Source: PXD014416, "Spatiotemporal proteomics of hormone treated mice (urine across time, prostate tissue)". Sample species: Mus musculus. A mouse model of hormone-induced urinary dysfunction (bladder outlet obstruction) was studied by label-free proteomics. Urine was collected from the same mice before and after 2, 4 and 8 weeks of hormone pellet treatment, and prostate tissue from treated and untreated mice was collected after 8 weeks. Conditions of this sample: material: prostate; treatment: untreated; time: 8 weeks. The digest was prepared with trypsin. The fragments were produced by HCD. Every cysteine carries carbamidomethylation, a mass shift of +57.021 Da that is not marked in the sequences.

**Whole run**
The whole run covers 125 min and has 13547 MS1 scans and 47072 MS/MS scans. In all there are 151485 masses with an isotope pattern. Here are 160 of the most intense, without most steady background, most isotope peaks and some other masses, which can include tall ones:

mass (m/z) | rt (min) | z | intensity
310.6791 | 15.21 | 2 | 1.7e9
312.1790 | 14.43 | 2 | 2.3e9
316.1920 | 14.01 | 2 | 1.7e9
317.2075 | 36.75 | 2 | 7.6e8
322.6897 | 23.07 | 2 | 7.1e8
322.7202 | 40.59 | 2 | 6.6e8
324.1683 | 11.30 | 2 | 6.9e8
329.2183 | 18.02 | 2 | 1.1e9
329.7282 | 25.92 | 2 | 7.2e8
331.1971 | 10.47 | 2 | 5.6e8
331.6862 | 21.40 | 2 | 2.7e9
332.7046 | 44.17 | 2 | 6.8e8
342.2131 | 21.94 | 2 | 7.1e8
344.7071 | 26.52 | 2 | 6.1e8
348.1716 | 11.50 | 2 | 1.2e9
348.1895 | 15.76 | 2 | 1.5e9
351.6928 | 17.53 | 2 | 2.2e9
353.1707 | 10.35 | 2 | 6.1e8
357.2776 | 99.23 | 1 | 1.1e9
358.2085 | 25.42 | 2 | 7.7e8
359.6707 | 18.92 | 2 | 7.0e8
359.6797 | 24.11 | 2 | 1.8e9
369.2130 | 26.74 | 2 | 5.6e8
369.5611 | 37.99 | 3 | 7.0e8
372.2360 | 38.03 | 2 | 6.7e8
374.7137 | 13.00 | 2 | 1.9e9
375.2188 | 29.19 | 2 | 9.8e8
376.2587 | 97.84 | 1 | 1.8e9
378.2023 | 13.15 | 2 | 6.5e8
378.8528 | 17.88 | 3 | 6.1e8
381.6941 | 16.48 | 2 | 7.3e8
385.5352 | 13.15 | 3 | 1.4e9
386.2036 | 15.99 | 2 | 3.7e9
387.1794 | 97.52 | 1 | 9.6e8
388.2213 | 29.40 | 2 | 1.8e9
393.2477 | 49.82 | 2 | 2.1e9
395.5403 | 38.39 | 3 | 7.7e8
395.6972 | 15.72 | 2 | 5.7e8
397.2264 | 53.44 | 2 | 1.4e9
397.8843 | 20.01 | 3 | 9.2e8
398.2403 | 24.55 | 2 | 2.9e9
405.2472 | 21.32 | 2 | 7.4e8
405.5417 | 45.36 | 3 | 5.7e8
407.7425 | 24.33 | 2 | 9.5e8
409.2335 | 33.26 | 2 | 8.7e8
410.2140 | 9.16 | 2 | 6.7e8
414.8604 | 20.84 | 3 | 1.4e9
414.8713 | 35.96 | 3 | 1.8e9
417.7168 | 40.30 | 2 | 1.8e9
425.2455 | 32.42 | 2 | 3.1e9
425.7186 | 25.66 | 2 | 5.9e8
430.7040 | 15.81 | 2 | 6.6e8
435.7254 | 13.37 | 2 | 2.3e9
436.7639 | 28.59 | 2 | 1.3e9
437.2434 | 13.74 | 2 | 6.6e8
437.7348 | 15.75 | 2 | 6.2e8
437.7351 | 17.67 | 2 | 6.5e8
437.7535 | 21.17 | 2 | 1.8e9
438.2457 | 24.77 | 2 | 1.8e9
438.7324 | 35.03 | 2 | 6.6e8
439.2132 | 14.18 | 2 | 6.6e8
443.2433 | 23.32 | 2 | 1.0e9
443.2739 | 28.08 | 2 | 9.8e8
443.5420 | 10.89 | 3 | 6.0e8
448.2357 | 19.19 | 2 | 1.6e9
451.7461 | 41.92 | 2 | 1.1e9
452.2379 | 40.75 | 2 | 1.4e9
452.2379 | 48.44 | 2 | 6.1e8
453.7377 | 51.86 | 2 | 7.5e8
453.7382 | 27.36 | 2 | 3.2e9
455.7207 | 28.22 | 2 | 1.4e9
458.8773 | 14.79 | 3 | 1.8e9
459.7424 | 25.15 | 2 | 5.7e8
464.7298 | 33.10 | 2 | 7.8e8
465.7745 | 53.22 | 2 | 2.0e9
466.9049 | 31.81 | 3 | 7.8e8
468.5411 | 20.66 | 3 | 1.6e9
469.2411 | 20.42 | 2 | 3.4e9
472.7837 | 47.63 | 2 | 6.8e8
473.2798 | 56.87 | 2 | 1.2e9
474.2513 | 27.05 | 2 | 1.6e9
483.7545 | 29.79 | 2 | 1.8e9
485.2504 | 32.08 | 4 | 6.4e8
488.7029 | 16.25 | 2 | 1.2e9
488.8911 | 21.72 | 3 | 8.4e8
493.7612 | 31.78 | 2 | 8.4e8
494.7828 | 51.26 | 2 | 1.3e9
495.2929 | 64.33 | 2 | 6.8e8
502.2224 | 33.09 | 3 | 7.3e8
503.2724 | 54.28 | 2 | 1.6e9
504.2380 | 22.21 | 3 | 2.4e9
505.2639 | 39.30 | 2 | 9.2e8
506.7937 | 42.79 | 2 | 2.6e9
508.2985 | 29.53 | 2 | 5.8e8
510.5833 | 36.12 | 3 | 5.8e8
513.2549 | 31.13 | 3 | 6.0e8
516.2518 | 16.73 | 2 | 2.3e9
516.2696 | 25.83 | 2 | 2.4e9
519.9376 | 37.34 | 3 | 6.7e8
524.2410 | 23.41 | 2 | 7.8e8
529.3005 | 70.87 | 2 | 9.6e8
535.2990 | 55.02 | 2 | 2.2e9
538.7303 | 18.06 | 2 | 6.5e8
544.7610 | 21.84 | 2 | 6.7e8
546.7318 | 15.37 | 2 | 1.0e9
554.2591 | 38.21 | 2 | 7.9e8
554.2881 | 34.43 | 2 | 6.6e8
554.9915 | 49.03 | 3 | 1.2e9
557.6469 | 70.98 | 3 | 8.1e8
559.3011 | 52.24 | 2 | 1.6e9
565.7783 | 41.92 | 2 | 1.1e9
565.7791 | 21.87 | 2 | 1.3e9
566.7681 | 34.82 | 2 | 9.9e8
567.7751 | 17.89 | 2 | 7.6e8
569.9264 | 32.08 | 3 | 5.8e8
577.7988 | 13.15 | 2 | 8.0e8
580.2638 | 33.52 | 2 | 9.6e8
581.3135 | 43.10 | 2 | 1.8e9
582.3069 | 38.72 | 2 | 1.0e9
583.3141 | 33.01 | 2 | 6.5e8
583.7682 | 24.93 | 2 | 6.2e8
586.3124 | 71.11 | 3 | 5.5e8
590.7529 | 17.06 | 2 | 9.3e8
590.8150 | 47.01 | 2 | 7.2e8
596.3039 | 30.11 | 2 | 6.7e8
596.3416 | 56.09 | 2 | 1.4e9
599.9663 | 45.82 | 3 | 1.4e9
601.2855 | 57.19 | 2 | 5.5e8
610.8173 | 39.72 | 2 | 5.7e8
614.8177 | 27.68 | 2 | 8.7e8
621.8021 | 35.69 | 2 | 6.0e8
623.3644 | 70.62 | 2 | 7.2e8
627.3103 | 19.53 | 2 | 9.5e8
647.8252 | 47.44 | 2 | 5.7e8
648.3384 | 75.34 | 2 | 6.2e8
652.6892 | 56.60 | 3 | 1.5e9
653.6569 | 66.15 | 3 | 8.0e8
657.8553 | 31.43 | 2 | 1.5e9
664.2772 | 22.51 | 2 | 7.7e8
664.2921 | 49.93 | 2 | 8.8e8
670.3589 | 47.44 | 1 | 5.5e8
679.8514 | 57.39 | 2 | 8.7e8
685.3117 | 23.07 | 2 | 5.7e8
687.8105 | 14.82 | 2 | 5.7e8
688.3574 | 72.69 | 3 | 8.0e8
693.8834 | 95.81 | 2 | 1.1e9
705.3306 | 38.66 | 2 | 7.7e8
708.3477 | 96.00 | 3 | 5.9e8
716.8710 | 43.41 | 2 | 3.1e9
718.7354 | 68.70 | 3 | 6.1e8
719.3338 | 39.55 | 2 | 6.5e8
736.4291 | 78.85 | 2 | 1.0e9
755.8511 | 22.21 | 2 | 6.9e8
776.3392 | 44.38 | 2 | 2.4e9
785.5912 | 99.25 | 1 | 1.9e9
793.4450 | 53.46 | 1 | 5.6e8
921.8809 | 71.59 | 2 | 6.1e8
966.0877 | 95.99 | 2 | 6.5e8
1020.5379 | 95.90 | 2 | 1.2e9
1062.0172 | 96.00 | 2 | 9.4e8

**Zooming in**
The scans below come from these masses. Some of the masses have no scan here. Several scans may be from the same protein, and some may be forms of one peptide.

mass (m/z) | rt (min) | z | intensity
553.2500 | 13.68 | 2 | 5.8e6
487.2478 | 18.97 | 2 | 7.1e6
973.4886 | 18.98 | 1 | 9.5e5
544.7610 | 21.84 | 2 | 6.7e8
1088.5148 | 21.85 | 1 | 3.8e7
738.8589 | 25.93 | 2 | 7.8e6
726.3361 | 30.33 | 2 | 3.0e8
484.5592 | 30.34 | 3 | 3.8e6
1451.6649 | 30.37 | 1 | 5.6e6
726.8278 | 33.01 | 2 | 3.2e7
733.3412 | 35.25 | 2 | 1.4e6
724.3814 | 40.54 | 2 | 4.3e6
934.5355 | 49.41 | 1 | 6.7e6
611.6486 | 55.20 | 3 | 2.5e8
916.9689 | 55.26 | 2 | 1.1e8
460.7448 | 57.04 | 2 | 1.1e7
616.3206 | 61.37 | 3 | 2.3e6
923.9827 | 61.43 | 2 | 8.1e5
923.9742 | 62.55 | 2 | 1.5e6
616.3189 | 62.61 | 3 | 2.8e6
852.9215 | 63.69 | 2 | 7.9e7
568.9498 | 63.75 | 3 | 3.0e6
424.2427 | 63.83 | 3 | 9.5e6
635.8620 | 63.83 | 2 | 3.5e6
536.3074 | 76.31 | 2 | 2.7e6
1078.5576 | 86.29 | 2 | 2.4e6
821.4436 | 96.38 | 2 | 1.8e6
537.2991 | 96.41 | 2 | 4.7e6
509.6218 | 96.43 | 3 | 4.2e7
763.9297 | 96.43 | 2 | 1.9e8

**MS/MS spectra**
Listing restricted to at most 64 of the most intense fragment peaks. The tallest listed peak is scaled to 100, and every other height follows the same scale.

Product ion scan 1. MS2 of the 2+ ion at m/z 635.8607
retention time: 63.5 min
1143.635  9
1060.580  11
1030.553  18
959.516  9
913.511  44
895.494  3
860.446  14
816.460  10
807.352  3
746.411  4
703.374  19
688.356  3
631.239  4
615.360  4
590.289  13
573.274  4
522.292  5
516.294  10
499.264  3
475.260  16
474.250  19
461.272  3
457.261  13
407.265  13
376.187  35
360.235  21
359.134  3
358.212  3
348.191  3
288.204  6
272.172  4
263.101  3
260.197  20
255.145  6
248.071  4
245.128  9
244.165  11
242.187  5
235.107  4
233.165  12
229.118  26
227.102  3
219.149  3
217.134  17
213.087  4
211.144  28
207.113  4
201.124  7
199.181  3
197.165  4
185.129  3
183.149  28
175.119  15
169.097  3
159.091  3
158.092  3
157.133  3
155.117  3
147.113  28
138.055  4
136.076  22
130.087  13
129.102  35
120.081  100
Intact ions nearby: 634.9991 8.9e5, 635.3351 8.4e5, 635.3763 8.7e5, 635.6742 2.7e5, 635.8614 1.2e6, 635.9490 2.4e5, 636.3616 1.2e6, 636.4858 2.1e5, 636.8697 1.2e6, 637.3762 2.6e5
Assignment: LPFPIIDDKGR (99%)
Source protein: Peroxiredoxin-6 (Prdx6, O08709)
Assignments: imm(F) = 120.081 | y1-NH3 = 158.092 | y1 = 175.119 | a2 = 183.149 | internal-ID-CO = 201.124 | b2 = 211.144 | internal-PF-CO = 217.134 | internal-ID = 229.118 | internal-PF = 245.128 | b3 = 358.212 | y3 = 360.235 | y8^2 = 457.261 | y4 = 475.260 | y5 = 590.289 | y6 = 703.374 | y7 = 816.460 | y8-H2O = 895.494 | y8 = 913.511 | y9 = 1060.580

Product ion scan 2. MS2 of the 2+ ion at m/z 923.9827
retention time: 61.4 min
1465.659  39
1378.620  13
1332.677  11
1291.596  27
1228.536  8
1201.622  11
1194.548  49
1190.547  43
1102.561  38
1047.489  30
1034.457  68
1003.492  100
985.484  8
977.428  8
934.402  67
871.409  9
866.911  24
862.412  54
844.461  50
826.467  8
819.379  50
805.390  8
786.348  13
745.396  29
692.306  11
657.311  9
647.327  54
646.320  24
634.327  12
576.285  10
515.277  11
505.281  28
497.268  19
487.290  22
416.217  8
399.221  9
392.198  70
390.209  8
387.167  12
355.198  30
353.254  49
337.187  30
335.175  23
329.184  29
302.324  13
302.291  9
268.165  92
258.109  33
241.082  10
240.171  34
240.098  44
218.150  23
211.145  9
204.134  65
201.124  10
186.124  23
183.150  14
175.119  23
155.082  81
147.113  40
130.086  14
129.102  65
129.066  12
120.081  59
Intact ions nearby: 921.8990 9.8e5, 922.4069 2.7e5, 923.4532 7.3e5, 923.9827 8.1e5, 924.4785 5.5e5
Assignment: KGE(+14.02)SVMVVPTLSEEEAK (85%)
Source protein: Peroxiredoxin-6 (Prdx6, O08709)
Assignments: y1-H2O = 129.102 | y1-NH3 = 130.086 | y1 = 147.113 | b2 = 186.124 | y2-NH3 = 201.124 | y2 = 218.150 | b3 = 329.184 | internal-PTLS = 399.221 | b4 = 416.217 | a5 = 487.290 | b5-H2O = 497.268 | b5 = 515.277 | b6 = 646.320 | internal-PTLSEE = 657.311 | y6 = 692.306 | b7 = 745.396 | y7 = 805.390 | b8 = 844.461 | y9-H2O = 985.484 | y9 = 1003.492 | y10 = 1102.561 | y11 = 1201.622 | y12 = 1332.677

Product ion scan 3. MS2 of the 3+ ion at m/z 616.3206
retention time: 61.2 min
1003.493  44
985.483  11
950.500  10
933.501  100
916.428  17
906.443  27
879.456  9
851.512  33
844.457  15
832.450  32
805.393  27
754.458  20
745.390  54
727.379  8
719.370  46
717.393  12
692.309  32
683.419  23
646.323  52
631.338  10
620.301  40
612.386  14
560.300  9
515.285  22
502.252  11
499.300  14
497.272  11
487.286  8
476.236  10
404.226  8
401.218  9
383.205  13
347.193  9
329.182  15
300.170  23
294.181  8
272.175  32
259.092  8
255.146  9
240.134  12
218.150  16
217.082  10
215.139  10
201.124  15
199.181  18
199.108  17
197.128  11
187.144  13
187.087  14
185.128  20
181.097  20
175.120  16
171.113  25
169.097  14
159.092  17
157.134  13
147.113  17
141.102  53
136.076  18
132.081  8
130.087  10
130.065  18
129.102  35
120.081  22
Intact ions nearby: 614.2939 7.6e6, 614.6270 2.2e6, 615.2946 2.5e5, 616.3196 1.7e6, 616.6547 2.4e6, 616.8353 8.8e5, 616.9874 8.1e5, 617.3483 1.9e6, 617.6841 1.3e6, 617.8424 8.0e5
Same neutral mass as scan 2, in a different charge state and at about the same time. Recurring here: scan 2's b6, b7, b8, y1, y2, y6, y7 and y9.
Assignment: KGE(+14.02)SVMVVPTLSEEEAK (85%)
Source protein: Peroxiredoxin-6 (Prdx6, O08709)
Assignments: y1-H2O = 129.102 | y1-NH3 = 130.087 | y1 = 147.113 | b2-NH3 = 169.097 | y2-NH3 = 201.124 | y2 = 218.150 | b3 = 329.182 | y3 = 347.193 | y4 = 476.236 | a5 = 487.286 | b5-H2O = 497.272 | y9^2 = 502.252 | b5 = 515.285 | b6 = 646.323 | y6 = 692.309 | a7 = 717.393 | b7-H2O = 727.379 | b7 = 745.390 | y7 = 805.393 | b8 = 844.457 | y8 = 906.443 | y9-H2O = 985.483 | y9 = 1003.493

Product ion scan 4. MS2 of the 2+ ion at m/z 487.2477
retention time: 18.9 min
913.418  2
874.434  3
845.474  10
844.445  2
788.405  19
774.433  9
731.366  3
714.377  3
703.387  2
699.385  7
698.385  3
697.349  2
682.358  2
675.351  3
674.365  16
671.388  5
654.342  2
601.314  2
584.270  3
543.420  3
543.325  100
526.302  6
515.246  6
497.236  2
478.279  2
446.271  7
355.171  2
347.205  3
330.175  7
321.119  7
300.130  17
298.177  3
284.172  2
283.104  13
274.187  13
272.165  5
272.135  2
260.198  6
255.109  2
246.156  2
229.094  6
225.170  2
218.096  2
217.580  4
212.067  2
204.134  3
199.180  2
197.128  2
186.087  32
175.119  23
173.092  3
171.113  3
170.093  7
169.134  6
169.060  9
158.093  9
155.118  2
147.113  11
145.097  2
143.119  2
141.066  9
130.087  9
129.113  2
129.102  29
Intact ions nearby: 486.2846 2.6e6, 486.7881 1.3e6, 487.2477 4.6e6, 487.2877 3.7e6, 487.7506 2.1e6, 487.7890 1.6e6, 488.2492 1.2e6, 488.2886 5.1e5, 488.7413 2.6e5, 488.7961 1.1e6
Assignment: ANNMPVTAR (99%)
Source protein: a variant or close relative of Peroxiredoxin-6 (Prdx6, O08709)
Assignments: imm(R) = 129.113 | internal-TA-CO = 145.097 | a2 = 158.093 | b2-NH3 = 169.060 | internal-PV-CO = 169.134 | internal-TA = 173.092 | y1 = 175.119 | b2 = 186.087 | internal-PV = 197.128 | internal-NN = 229.094 | y2 = 246.156 | a3 = 272.135 | y5^2 = 272.165 | b3-NH3 = 283.104 | internal-PVT = 298.177 | b3 = 300.130 | y3-NH3 = 330.175 | y3 = 347.205 | y4 = 446.271 | y5-NH3 = 526.302 | y5 = 543.325 | y6 = 674.365 | y7 = 788.405

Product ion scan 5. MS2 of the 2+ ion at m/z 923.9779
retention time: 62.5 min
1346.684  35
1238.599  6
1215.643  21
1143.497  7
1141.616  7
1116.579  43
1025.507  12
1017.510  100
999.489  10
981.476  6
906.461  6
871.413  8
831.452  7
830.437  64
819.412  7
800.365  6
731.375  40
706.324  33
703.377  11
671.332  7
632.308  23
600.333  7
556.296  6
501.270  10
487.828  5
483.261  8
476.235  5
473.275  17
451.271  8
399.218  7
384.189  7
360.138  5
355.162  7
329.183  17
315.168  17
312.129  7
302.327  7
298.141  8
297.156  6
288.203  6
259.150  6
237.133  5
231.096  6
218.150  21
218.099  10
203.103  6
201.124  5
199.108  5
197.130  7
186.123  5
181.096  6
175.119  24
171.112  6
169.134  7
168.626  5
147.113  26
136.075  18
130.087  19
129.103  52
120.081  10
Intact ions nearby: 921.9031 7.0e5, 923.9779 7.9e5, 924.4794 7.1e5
The same neutral mass as scan 3, at another charge. A modification may sit on another residue here, which would move the fragments between the two sites. Shared peaks include scan 3's y1, y2 and y4.
Assignment: KGESVMVVPTLSE(+14.02)EEAK (80%) / KGESVMVVPTLSEE(+14.02)EAK (5%)
Localization is not certain.
Source protein: Peroxiredoxin-6 (Prdx6, O08709)
Assignments (top candidate): y1-H2O = 129.103 | y1-NH3 = 130.087 | y1 = 147.113 | internal-VP-CO = 169.134 | internal-PT-CO = 171.112 | internal-PT-H2O = 181.096 | b2 = 186.123 | internal-VP = 197.130 | internal-PT = 199.108 | y2-NH3 = 201.124 | internal-SE(+14.02)-CO = 203.103 | y2 = 218.150 | internal-SE(+14.02) = 231.096 | b3-H2O = 297.156 | b3-NH3 = 298.141 | b3 = 315.168 | y3-H2O = 329.183 | internal-SE(+14.02)E = 360.138 | b4-H2O = 384.189 | a5 = 473.275 | y4 = 476.235 | b5-H2O = 483.261 | b5 = 501.270 | b6 = 632.308 | a7 = 703.377 | y6 = 706.324 | b7 = 731.375 | y7 = 819.412 | b8 = 830.437 | y9-H2O = 999.489 | y9 = 1017.510 | y10 = 1116.579 | b11 = 1141.616 | y11 = 1215.643 | y12 = 1346.684

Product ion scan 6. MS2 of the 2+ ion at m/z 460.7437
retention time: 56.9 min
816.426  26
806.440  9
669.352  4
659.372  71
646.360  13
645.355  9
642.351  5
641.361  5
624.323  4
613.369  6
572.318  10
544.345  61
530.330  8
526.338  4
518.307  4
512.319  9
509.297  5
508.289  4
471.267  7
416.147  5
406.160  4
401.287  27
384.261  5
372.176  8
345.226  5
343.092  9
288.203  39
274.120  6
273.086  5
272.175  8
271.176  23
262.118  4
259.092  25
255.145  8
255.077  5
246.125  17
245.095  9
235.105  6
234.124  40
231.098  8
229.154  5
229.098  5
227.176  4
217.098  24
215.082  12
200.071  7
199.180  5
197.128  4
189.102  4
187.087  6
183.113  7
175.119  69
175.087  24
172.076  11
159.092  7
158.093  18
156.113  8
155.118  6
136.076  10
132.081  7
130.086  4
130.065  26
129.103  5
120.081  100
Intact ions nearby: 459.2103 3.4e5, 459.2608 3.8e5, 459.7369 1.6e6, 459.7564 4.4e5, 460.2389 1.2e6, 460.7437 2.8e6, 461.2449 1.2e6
Assignment: NFDE(+14.02)ILR (80%) / NFD(+14.02)EILR (10%)
Localization is not certain.
Source protein: Peroxiredoxin-6 (Prdx6, O08709)
Assignments (top candidate): imm(F) = 120.081 | y1-NH3 = 158.093 | y1 = 175.119 | internal-IL-CO = 199.180 | internal-IL = 227.176 | internal-DE(+14.02)-CO = 231.098 | a2 = 234.124 | b2-NH3 = 245.095 | internal-DE(+14.02) = 259.092 | b2 = 262.118 | y2-NH3 = 271.176 | y2 = 288.203 | internal-DE(+14.02)I = 372.176 | y3-NH3 = 384.261 | y3 = 401.287 | internal-FDE(+14.02) = 406.160 | y4-H2O = 526.338 | y4 = 544.345 | y5-H2O = 641.361 | y5-NH3 = 642.351 | y5 = 659.372 | y6 = 806.440

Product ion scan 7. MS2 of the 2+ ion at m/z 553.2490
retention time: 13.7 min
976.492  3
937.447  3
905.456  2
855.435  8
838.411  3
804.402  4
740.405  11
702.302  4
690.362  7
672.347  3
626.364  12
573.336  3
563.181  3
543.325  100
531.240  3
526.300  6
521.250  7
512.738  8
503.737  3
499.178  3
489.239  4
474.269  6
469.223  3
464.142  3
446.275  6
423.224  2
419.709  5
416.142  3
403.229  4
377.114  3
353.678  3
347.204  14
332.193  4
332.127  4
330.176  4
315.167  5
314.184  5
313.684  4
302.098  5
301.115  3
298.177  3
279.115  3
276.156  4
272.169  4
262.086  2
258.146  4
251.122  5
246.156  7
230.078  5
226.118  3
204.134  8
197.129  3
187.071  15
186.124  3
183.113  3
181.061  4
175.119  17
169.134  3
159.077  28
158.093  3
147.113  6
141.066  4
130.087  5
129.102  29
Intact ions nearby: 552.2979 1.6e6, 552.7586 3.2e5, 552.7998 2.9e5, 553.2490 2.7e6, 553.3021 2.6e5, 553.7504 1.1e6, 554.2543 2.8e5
Relative to scan 4, this peptide measures about 132.00 Da heavier. Recurring here: that scan's y1, y2, y3, y4, y5 and y5^2.
Assignment: DAN(+0.98)NM(+15.99)PVTAR (95%)
Source protein: a variant or close relative of Peroxiredoxin-6 (Prdx6, O08709)
Assignments: y1-NH3 = 158.093 | a2 = 159.077 | internal-PV-CO = 169.134 | y1 = 175.119 | b2 = 187.071 | internal-PV = 197.129 | internal-N(+0.98)N = 230.078 | y2 = 246.156 | internal-NM(+15.99) = 262.086 | y5^2 = 272.169 | internal-PVT = 298.177 | internal-AN(+0.98)N = 301.115 | b3 = 302.098 | y3-NH3 = 330.176 | y3 = 347.204 | internal-N(+0.98)NM(+15.99) = 377.114 | b4 = 416.142 | y4 = 446.275 | b5-CH4SO = 499.178 | prec-CH4SO^2 = 521.250 | y5-NH3 = 526.300 | y5 = 543.325 | b5 = 563.181 | y6-CH4SO = 626.364 | y6-H2O = 672.347 | y6 = 690.362 | y7-CH4SO = 740.405 | y7 = 804.402 | y8-CH4SO = 855.435

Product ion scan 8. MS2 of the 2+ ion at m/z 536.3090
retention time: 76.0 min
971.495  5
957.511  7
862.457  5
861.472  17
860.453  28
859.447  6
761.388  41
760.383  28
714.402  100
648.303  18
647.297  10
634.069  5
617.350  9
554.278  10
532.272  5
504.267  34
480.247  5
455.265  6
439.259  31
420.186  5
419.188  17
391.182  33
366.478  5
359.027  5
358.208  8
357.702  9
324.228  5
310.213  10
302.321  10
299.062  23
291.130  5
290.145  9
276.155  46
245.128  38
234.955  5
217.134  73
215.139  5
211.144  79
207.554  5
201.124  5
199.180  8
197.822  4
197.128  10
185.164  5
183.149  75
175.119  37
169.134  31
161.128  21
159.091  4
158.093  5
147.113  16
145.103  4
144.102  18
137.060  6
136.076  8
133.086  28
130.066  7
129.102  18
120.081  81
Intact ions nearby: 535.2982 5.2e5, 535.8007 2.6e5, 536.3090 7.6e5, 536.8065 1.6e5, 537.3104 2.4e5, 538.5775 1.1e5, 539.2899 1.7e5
Assignment: no peptide assigned

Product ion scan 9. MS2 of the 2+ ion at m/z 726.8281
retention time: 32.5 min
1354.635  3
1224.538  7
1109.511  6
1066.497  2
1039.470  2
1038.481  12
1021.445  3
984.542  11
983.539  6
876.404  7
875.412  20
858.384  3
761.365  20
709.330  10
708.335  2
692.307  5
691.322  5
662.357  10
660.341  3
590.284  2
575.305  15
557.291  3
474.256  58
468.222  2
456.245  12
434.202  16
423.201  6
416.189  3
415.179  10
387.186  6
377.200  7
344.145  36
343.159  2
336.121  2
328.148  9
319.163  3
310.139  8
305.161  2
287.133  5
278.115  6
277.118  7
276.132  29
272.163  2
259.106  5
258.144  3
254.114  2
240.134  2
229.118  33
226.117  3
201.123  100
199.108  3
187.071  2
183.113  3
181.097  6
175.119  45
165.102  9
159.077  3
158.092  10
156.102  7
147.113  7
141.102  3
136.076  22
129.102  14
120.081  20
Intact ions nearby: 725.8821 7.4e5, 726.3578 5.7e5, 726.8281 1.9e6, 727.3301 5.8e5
Assignment: DIN(+0.98)AYNGETPTEK (99%)
Source protein: Peroxiredoxin-6 (Prdx6, O08709)
Assignments: y1-H2O = 129.102 | imm(Y) = 136.076 | y1 = 147.113 | internal-N(+0.98)A-CO = 159.077 | internal-TP-H2O = 181.097 | internal-N(+0.98)A = 187.071 | internal-TP = 199.108 | a2 = 201.123 | b2 = 229.118 | y2-H2O = 258.144 | internal-YN = 278.115 | internal-ETP-H2O = 310.139 | internal-ETP = 328.148 | b3 = 344.145 | y3 = 377.200 | a4 = 387.186 | b4 = 415.179 | y4-H2O = 456.245 | y4 = 474.256 | y5-H2O = 557.291 | y5 = 575.305 | y7 = 761.365 | y8-NH3 = 858.384 | y8 = 875.412 | y9-NH3 = 1021.445 | y9 = 1038.481 | y10 = 1109.511 | y11 = 1224.538

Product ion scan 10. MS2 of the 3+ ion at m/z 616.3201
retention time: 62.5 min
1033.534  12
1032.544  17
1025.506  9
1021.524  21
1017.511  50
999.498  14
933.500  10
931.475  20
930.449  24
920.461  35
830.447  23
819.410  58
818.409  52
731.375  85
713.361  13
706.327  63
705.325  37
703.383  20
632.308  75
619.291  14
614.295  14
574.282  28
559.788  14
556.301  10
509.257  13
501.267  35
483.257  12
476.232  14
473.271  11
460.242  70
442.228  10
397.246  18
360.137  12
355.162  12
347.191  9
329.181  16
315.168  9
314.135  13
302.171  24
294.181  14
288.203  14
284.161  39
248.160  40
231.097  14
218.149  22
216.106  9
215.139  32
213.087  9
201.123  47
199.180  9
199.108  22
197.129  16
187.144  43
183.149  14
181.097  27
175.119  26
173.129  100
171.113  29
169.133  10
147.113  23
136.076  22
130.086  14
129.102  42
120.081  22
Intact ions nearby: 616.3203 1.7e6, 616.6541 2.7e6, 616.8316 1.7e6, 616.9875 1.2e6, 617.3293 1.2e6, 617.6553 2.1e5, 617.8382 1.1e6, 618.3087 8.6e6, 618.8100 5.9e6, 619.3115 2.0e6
Same precursor as scan 3. A modification may sit on another residue here, which would move the fragments between the two sites. The peaks in common include scan 3's y1, y2, y3 and y4.
Assignment: KGESVMVVPTLSE(+14.02)EEAK (80%) / KGESVMVVPTLSEE(+14.02)EAK (10%)
Localization is not certain.
Source protein: Peroxiredoxin-6 (Prdx6, O08709)
Assignments (top candidate): y1-H2O = 129.102 | y1-NH3 = 130.086 | y1 = 147.113 | y2-NH3 = 201.123 | y2 = 218.149 | internal-TLS-H2O = 284.161 | internal-TLS = 302.171 | b3 = 315.168 | y3-H2O = 329.181 | y3 = 347.191 | internal-VVPT = 397.246 | a5 = 473.271 | y4 = 476.232 | b5-H2O = 483.257 | b5 = 501.267 | y9^2 = 509.257 | b6-H2O = 614.295 | y5 = 619.291 | b6 = 632.308 | a7 = 703.383 | y6 = 706.327 | b7-H2O = 713.361 | b7 = 731.375 | y7 = 819.410 | b8 = 830.447 | y8 = 920.461 | y9-H2O = 999.498 | y9 = 1017.511

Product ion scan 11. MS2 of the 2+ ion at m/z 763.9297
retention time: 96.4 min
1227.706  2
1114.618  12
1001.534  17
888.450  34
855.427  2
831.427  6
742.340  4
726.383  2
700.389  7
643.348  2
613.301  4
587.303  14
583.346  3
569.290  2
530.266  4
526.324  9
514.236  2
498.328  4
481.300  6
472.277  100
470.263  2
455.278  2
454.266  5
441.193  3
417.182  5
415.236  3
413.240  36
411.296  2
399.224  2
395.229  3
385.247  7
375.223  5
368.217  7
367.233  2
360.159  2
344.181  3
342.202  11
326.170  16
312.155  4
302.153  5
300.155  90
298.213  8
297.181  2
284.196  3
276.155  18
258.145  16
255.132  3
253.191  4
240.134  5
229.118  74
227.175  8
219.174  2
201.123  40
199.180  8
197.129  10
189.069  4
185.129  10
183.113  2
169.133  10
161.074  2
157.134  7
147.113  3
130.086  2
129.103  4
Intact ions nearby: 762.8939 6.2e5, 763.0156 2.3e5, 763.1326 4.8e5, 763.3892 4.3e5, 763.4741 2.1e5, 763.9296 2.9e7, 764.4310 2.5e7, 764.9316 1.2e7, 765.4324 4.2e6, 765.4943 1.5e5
Assignment: DLAILLGMLDPVEK (99%)
Source protein: Peroxiredoxin-6 (Prdx6, O08709)
Assignments: y1-H2O = 129.103 | y1-NH3 = 130.086 | y1 = 147.113 | internal-LA-CO = 157.134 | internal-GM-CO = 161.074 | internal-PV-CO = 169.133 | internal-LA = 185.129 | internal-GM = 189.069 | internal-PV = 197.129 | internal-IL-CO = 199.180 | a2 = 201.123 | internal-IL = 227.175 | b2 = 229.118 | y2-H2O = 258.145 | y2 = 276.155 | internal-LLG = 284.196 | internal-LAI = 298.213 | b3 = 300.155 | internal-LGM = 302.153 | internal-DPV = 312.155 | internal-LDP = 326.170 | internal-MLD = 360.159 | y3 = 375.223 | a4 = 385.247 | b4-H2O = 395.229 | internal-LAIL = 411.296 | b4 = 413.240 | internal-LLGM = 415.236 | internal-GMLD = 417.182 | y4-H2O = 454.266 | y4 = 472.277 | a5 = 498.328 | b5 = 526.324 | y5-H2O = 569.290 | y5 = 587.303 | y6 = 700.389 | y7 = 831.427 | y8 = 888.450 | y9 = 1001.534 | y10 = 1114.618 | y11 = 1227.706

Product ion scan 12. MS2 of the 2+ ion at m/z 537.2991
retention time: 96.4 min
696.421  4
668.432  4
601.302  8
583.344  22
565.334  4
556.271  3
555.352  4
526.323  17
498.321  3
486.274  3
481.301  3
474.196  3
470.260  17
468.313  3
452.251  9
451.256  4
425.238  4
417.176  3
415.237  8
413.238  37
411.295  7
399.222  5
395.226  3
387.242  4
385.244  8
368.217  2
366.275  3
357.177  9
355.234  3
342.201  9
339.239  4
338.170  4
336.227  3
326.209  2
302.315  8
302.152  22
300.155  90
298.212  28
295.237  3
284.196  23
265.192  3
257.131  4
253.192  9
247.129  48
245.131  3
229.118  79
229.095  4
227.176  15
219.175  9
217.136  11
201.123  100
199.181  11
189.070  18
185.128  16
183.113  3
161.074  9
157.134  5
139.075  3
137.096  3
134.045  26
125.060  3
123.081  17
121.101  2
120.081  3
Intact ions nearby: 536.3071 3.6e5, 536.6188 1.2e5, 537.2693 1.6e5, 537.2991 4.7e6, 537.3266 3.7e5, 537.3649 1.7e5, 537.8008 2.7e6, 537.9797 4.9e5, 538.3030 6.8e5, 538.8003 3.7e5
Compared with scan 11, this peptide measures about 453.26 Da lighter. Recurring here: that scan's b2, b3, b4 and b5. Moved by the same mass: scan 11's y5 to 134.045 (y1 here), y6 to 247.129 (y2 here).
Assignment: DLAILLGMLD (98%)
Source protein: Peroxiredoxin-6 (Prdx6, O08709)
Assignments: y1 = 134.045 | internal-LA-CO = 157.134 | internal-GM-CO = 161.074 | internal-LA = 185.128 | internal-GM = 189.070 | internal-IL-CO = 199.181 | a2 = 201.123 | internal-ML-CO = 217.136 | internal-IL = 227.176 | b2 = 229.118 | internal-ML = 245.131 | y2 = 247.129 | internal-LLG = 284.196 | internal-LAI = 298.212 | b3 = 300.155 | internal-LGM = 302.152 | a4 = 385.244 | b4-H2O = 395.226 | internal-LAIL = 411.295 | b4 = 413.238 | internal-LLGM = 415.237 | y4-H2O = 417.176 | b5 = 526.323

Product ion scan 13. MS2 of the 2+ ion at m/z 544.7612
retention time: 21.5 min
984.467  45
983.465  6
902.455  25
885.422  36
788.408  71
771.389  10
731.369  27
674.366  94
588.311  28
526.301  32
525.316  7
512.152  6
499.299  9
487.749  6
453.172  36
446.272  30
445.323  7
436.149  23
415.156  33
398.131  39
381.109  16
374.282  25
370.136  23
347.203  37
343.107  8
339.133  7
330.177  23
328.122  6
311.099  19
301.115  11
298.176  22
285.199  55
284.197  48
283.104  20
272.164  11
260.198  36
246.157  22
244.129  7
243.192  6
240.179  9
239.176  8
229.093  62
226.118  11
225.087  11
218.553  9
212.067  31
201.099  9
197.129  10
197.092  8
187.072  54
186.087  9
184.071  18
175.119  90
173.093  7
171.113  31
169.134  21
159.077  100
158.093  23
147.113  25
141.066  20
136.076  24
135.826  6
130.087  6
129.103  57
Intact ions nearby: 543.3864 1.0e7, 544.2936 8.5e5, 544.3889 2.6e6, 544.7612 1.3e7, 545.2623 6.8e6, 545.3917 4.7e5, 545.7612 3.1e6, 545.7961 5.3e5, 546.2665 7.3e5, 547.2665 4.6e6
Relative to scan 4, this peptide measures about 115.03 Da heavier. Shared peaks include that scan's y1, y2, y3, y4, y5^2, y6 and y7. Shifted by that mass: that scan's b2 to 301.115 (b3 here), b3 to 415.156 (b4 here).
Assignment: DANNMPVTAR (99%)
Source protein: a variant or close relative of Peroxiredoxin-6 (Prdx6, O08709)
Assignments: y1-NH3 = 158.093 | a2 = 159.077 | internal-PV-CO = 169.134 | internal-TA = 173.093 | y1 = 175.119 | internal-AN = 186.087 | b2 = 187.072 | internal-PV = 197.129 | internal-NN-CO = 201.099 | internal-NN = 229.093 | y2 = 246.157 | y5^2 = 272.164 | b3-H2O = 283.104 | internal-PVT = 298.176 | b3 = 301.115 | y3-NH3 = 330.177 | y3 = 347.203 | b4-NH3 = 398.131 | b4 = 415.156 | y4 = 446.272 | y5-H2O = 525.316 | y5-NH3 = 526.301 | y6 = 674.366 | y7-NH3 = 771.389 | y7 = 788.408 | y8-NH3 = 885.422 | y8 = 902.455

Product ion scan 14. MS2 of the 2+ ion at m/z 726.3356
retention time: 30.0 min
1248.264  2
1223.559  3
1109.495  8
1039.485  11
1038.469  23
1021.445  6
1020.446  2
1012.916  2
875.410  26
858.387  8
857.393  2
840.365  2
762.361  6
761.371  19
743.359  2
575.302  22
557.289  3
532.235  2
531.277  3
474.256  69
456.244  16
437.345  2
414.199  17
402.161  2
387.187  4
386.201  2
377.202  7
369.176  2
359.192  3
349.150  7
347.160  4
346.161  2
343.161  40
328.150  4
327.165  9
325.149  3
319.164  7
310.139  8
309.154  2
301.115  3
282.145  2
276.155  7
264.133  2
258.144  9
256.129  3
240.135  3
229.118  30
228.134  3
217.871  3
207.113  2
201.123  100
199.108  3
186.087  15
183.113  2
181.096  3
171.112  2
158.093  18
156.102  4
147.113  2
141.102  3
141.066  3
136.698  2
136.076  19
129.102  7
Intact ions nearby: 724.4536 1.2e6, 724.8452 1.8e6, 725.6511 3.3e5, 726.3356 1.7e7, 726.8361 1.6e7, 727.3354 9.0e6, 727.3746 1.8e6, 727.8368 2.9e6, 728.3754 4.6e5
Relative to scan 9, this peptide measures about 0.98 Da lighter. Recurring here: that scan's b2, y1, y3, y4, y5, y7, y8 and y9. Shifted by that mass: scan 9's b3 to 343.161, b4 to 414.199, y11 to 1223.559.
Assignment: DINAYNGETPTEK (99%)
Source protein: Peroxiredoxin-6 (Prdx6, O08709)
Assignments: y1-H2O = 129.102 | imm(Y) = 136.076 | y1 = 147.113 | internal-NA-CO = 158.093 | internal-TP-CO = 171.112 | internal-TP-H2O = 181.096 | internal-NA = 186.087 | internal-TP = 199.108 | a2 = 201.123 | internal-IN = 228.134 | b2 = 229.118 | y2-H2O = 258.144 | y2 = 276.155 | internal-NGE = 301.115 | internal-ETP-H2O = 310.139 | b3-H2O = 325.149 | internal-ETP = 328.150 | b3 = 343.161 | internal-NAY = 349.150 | y3-H2O = 359.192 | y3 = 377.202 | a4 = 386.201 | internal-NGET = 402.161 | b4 = 414.199 | y4-H2O = 456.244 | y4 = 474.256 | y5-H2O = 557.289 | y5 = 575.302 | y7-H2O = 743.359 | y7 = 761.371 | y8-H2O = 857.393 | y8-NH3 = 858.387 | y8 = 875.410 | y9-NH3 = 1021.445 | y9 = 1038.469 | y11 = 1223.559

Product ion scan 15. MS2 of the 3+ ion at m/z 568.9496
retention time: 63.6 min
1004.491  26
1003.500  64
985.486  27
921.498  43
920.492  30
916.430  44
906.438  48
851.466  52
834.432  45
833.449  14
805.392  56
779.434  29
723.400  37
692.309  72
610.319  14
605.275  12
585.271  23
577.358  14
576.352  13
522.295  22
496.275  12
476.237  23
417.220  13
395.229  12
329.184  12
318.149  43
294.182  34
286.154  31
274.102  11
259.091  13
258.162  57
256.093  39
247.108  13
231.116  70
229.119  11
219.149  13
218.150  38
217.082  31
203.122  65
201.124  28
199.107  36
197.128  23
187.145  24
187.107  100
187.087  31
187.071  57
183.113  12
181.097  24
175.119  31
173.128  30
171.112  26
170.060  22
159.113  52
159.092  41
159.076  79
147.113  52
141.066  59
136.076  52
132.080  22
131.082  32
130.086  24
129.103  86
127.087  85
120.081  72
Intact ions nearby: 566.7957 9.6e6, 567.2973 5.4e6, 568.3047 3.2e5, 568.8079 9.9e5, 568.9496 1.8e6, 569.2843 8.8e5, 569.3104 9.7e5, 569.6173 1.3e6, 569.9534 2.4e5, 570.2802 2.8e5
Against scan 3, the neutral mass is about 142.11 Da lighter. Shared peaks include that scan's y1, y2, y4, y6, y7, y8 and y9. Shifted by that mass: scan 3's b3 to 187.071 (b2 here).
Assignment: GESVMVVPTLSEEEAK (99%)
Source protein: Peroxiredoxin-6 (Prdx6, O08709)
Assignments: y1-H2O = 129.103 | y1-NH3 = 130.086 | y1 = 147.113 | a2 = 159.076 | b2 = 187.071 | y2-NH3 = 201.124 | y2 = 218.150 | b3-H2O = 256.093 | b3 = 274.102 | internal-SVM = 318.149 | y3-H2O = 329.184 | y4 = 476.237 | b6-H2O = 585.271 | y5 = 605.275 | y6 = 692.309 | y7 = 805.392 | y8 = 906.438 | y9-H2O = 985.486 | y9 = 1003.500

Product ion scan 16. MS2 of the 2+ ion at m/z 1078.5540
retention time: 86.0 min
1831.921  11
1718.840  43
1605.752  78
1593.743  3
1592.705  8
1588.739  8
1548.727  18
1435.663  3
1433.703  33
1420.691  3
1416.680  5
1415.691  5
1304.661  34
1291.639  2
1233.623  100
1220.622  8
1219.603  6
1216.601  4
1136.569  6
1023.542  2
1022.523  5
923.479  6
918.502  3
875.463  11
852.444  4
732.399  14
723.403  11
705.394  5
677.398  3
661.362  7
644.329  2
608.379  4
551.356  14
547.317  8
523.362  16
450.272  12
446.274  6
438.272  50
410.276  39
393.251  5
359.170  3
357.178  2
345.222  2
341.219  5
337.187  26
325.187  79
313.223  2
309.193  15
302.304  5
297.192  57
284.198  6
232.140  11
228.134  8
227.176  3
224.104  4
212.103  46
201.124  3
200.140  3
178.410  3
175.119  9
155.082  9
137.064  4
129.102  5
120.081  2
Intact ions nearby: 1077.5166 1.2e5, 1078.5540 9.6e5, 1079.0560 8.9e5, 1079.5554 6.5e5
Assignment: PGGLLLGDEAPNFE(+14.02)ANTTIGR (90%)
Source protein: Peroxiredoxin-6 (Prdx6, O08709)
Assignments: imm(F) = 120.081 | b2 = 155.082 | y1 = 175.119 | b3 = 212.103 | internal-LL = 227.176 | internal-GGL = 228.134 | y2 = 232.140 | internal-GLL = 284.198 | a4 = 297.192 | b4 = 325.187 | internal-GGLL = 341.219 | y3 = 345.222 | internal-PNF = 359.170 | a5 = 410.276 | b5 = 438.272 | y4 = 446.274 | a6 = 523.362 | y5 = 547.317 | b6 = 551.356 | b7 = 608.379 | y6 = 661.362 | b8-H2O = 705.394 | b8 = 723.403 | y7 = 732.399 | b9 = 852.444 | y8 = 875.463 | b10 = 923.479 | y9 = 1022.523 | y10 = 1136.569 | y11-NH3 = 1216.601 | y11 = 1233.623 | y12 = 1304.661 | y13-H2O = 1415.691 | y13-NH3 = 1416.680 | y13 = 1433.703 | y14 = 1548.727 | y15 = 1605.752 | y16 = 1718.840 | y17 = 1831.921

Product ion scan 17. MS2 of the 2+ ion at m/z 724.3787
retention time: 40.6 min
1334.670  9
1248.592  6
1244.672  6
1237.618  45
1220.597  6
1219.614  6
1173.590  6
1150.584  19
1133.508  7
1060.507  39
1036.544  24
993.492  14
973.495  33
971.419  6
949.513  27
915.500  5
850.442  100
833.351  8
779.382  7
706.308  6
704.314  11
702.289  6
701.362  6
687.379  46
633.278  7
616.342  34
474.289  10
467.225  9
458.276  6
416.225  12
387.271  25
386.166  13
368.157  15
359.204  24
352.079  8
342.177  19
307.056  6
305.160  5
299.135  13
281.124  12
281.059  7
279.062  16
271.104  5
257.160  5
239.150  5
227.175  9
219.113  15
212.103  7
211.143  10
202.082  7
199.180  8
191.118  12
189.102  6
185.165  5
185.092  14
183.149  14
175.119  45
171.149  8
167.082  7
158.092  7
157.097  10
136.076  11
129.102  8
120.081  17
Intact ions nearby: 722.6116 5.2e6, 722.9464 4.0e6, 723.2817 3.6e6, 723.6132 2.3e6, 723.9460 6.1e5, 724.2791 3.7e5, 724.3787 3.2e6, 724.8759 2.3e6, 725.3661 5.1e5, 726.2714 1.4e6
Assignment: LPSNSVYAGTVPSR (99%)
Source protein: Mitochondrial antiviral-signaling protein (Mavs, Q8VCF0)
Assignments: imm(Y) = 136.076 | internal-PS-CO = 157.097 | y1-NH3 = 158.092 | internal-PS-H2O = 167.082 | y1 = 175.119 | a2 = 183.149 | internal-PS = 185.092 | internal-SN = 202.082 | b2 = 211.143 | internal-PSN-H2O = 281.124 | internal-PSN = 299.135 | y3-NH3 = 342.177 | y3 = 359.204 | internal-PSNS = 386.166 | y4 = 458.276 | y6 = 616.342 | y7 = 687.379 | y8 = 850.442 | y9 = 949.513 | y10 = 1036.544 | y11 = 1150.584 | y12-H2O = 1219.614 | y12-NH3 = 1220.597 | y12 = 1237.618 | y13 = 1334.670

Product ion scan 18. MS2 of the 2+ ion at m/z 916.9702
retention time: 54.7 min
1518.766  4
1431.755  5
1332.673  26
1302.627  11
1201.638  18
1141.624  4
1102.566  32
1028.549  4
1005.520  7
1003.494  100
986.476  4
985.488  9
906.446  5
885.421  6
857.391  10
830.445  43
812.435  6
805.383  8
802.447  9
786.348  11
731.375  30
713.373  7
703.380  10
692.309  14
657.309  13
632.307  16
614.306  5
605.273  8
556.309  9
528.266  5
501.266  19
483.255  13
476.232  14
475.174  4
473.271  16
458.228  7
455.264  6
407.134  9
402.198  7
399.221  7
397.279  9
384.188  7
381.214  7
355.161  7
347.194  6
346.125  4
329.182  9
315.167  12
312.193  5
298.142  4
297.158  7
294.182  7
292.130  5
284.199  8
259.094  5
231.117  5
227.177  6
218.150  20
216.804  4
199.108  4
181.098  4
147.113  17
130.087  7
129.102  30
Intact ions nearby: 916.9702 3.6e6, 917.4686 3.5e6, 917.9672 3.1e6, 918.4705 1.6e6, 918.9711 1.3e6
Against scan 3, the neutral mass is about 14.01 Da lighter. Shared peaks include that scan's y1, y2, y3, y4, y6, y7, y8 and y9. Moved by the same mass: scan 3's b3 to 315.167, b5 to 501.266, b6 to 632.307, b7 to 731.375, b8 to 830.445.
Assignment: KGESVMVVPTLSEEEAK (99%)
Source protein: Peroxiredoxin-6 (Prdx6, O08709)
Assignments: y1-H2O = 129.102 | y1-NH3 = 130.087 | y1 = 147.113 | internal-PT-H2O = 181.098 | internal-PT = 199.108 | y2 = 218.150 | internal-VM = 231.117 | internal-EE = 259.094 | internal-PTL-H2O = 294.182 | b3-H2O = 297.158 | b3-NH3 = 298.142 | internal-PTL = 312.193 | b3 = 315.167 | y3-H2O = 329.182 | internal-SEE = 346.125 | y3 = 347.194 | b4-H2O = 384.188 | internal-PTLS = 399.221 | b4 = 402.198 | y4-H2O = 458.228 | a5 = 473.271 | y4 = 476.232 | b5-H2O = 483.255 | b5 = 501.266 | internal-PTLSE = 528.266 | y5 = 605.273 | b6-H2O = 614.306 | b6 = 632.307 | internal-PTLSEE = 657.309 | y6 = 692.309 | a7 = 703.380 | b7-H2O = 713.373 | b7 = 731.375 | a8 = 802.447 | y7 = 805.383 | b8-H2O = 812.435 | b8 = 830.445 | y8 = 906.446 | y9-H2O = 985.488 | y9-NH3 = 986.476 | y9 = 1003.494 | b10 = 1028.549 | y10 = 1102.566 | b11 = 1141.624 | y11 = 1201.638 | y12 = 1332.673 | y13 = 1431.755 | y14 = 1518.766

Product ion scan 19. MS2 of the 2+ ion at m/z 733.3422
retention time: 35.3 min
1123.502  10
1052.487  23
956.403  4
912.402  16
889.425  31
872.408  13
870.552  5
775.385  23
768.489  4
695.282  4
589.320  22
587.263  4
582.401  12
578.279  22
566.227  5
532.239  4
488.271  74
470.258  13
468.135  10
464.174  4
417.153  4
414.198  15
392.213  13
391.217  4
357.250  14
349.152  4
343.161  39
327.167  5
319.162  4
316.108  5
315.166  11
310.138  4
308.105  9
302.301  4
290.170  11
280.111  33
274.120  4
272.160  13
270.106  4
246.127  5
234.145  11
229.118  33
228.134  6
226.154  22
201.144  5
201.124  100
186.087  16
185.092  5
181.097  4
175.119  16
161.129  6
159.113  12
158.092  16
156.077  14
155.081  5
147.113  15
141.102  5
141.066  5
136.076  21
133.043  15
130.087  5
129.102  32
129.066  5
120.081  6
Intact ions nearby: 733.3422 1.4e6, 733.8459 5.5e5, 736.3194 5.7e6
Relative to scan 14, this peptide measures about 14.01 Da heavier. Recurring here: that scan's b2, b3, b4 and y1. Moved by the same mass: that scan's y2 to 290.170, y3 to 391.217, y4 to 488.271, y5 to 589.320, y7 to 775.385.
Assignment: DINAYNGETPTE(+14.02)K (90%)
Source protein: Peroxiredoxin-6 (Prdx6, O08709)
Assignments: y1-H2O = 129.102 | y1-NH3 = 130.087 | imm(Y) = 136.076 | y1 = 147.113 | internal-NA-CO = 158.092 | internal-NA = 186.087 | a2 = 201.124 | internal-IN = 228.134 | b2 = 229.118 | y2-H2O = 272.160 | y2 = 290.170 | a3 = 315.166 | b3 = 343.161 | internal-NAY = 349.152 | y3 = 391.217 | b4 = 414.198 | internal-YNGE = 464.174 | y4-H2O = 470.258 | y4 = 488.271 | y5 = 589.320 | y7 = 775.385 | y8 = 889.425 | y9 = 1052.487

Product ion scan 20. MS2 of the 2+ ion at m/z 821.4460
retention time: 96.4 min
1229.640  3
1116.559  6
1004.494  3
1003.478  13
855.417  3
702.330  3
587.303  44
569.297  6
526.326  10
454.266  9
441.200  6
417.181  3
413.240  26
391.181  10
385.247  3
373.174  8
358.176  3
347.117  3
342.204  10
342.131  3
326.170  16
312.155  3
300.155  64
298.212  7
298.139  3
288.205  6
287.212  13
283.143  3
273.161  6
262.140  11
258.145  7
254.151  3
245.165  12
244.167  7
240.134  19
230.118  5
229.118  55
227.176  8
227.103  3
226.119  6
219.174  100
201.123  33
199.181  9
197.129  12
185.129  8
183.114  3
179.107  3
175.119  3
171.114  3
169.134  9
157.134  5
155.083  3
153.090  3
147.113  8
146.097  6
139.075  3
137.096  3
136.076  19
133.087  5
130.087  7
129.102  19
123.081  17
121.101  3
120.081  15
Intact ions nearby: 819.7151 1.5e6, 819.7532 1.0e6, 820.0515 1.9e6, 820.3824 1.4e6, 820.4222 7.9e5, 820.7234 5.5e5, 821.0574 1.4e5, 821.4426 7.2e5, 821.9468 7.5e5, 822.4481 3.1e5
Against scan 11, this peptide measures about 115.03 Da heavier. Shared peaks include that scan's b2, b3, b4 and b5. Shifted by that mass: scan 11's y1 to 262.140 (y2 here), y2 to 391.181 (y3 here), y4 to 587.303 (y5 here), y5 to 702.330 (y6 here), y8 to 1003.478 (y9 here).
Assignment: DLAILLGMLDPVEKD (99%)
Source protein: Peroxiredoxin-6 (Prdx6, O08709)
Assignments: internal-LA-CO = 157.134 | internal-PV-CO = 169.134 | internal-LG = 171.114 | internal-LA = 185.129 | internal-PV = 197.129 | internal-IL-CO = 199.181 | a2 = 201.123 | internal-IL = 227.176 | b2 = 229.118 | internal-EK-H2O = 240.134 | internal-EK = 258.145 | y2 = 262.140 | internal-LAI = 298.212 | b3 = 300.155 | internal-DPV = 312.155 | internal-LDP = 326.170 | y3-H2O = 373.174 | a4 = 385.247 | y3 = 391.181 | b4 = 413.240 | internal-GMLD = 417.181 | internal-DPVE = 441.200 | internal-PVEK = 454.266 | b5 = 526.326 | y5-H2O = 569.297 | y5 = 587.303 | y6 = 702.330 | y9 = 1003.478 | y10 = 1116.559 | y11 = 1229.640

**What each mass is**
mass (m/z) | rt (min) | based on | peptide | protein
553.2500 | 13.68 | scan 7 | DAN(+0.98)NM(+15.99)PVTAR | a variant or close relative of Prdx6
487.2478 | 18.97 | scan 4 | ANNMPVTAR | a variant or close relative of Prdx6
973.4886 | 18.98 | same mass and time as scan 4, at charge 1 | ANNMPVTAR | a variant or close relative of Prdx6
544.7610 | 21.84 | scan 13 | DANNMPVTAR | a variant or close relative of Prdx6
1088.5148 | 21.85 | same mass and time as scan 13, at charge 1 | DANNMPVTAR | a variant or close relative of Prdx6
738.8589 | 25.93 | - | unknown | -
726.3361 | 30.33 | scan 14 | DINAYNGETPTEK | Prdx6
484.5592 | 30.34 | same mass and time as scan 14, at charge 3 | DINAYNGETPTEK | Prdx6
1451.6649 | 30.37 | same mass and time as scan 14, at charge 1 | DINAYNGETPTEK | Prdx6
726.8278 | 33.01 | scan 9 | DIN(+0.98)AYNGETPTEK | Prdx6
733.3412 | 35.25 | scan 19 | DINAYNGETPTE(+14.02)K | Prdx6
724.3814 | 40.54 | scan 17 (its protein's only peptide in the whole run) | LPSNSVYAGTVPSR | Mavs (rests on one peptide)
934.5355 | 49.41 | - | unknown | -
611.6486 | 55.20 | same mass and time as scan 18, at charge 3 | KGESVMVVPTLSEEEAK | Prdx6
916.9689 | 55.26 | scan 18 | KGESVMVVPTLSEEEAK | Prdx6
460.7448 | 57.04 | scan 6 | NFDE(+14.02)ILR (site uncertain) | Prdx6
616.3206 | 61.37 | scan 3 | KGE(+14.02)SVMVVPTLSEEEAK | Prdx6
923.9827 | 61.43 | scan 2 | KGE(+14.02)SVMVVPTLSEEEAK | Prdx6
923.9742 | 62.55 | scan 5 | KGESVMVVPTLSE(+14.02)EEAK (site uncertain) | Prdx6
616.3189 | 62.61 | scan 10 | KGESVMVVPTLSE(+14.02)EEAK (site uncertain) | Prdx6
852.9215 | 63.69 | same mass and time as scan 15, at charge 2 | GESVMVVPTLSEEEAK | Prdx6
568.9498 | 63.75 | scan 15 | GESVMVVPTLSEEEAK | Prdx6
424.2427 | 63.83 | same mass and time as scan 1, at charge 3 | LPFPIIDDKGR | Prdx6
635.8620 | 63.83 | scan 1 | LPFPIIDDKGR | Prdx6
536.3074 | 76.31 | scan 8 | unknown | -
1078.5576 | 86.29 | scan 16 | PGGLLLGDEAPNFE(+14.02)ANTTIGR | Prdx6
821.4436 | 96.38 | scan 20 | DLAILLGMLDPVEKD | Prdx6
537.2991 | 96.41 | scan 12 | DLAILLGMLD | Prdx6
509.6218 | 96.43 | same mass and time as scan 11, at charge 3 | DLAILLGMLDPVEK | Prdx6
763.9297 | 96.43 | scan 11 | DLAILLGMLDPVEK | Prdx6

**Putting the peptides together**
- Scans 1, 2, 3, 4, 5, 6, 7, 9, 10, 11, 12, 13, 14, 15, 16, 18, 19 and 20: 11 peptides of Peroxiredoxin-6 (Prdx6, O08709) or of its close relatives.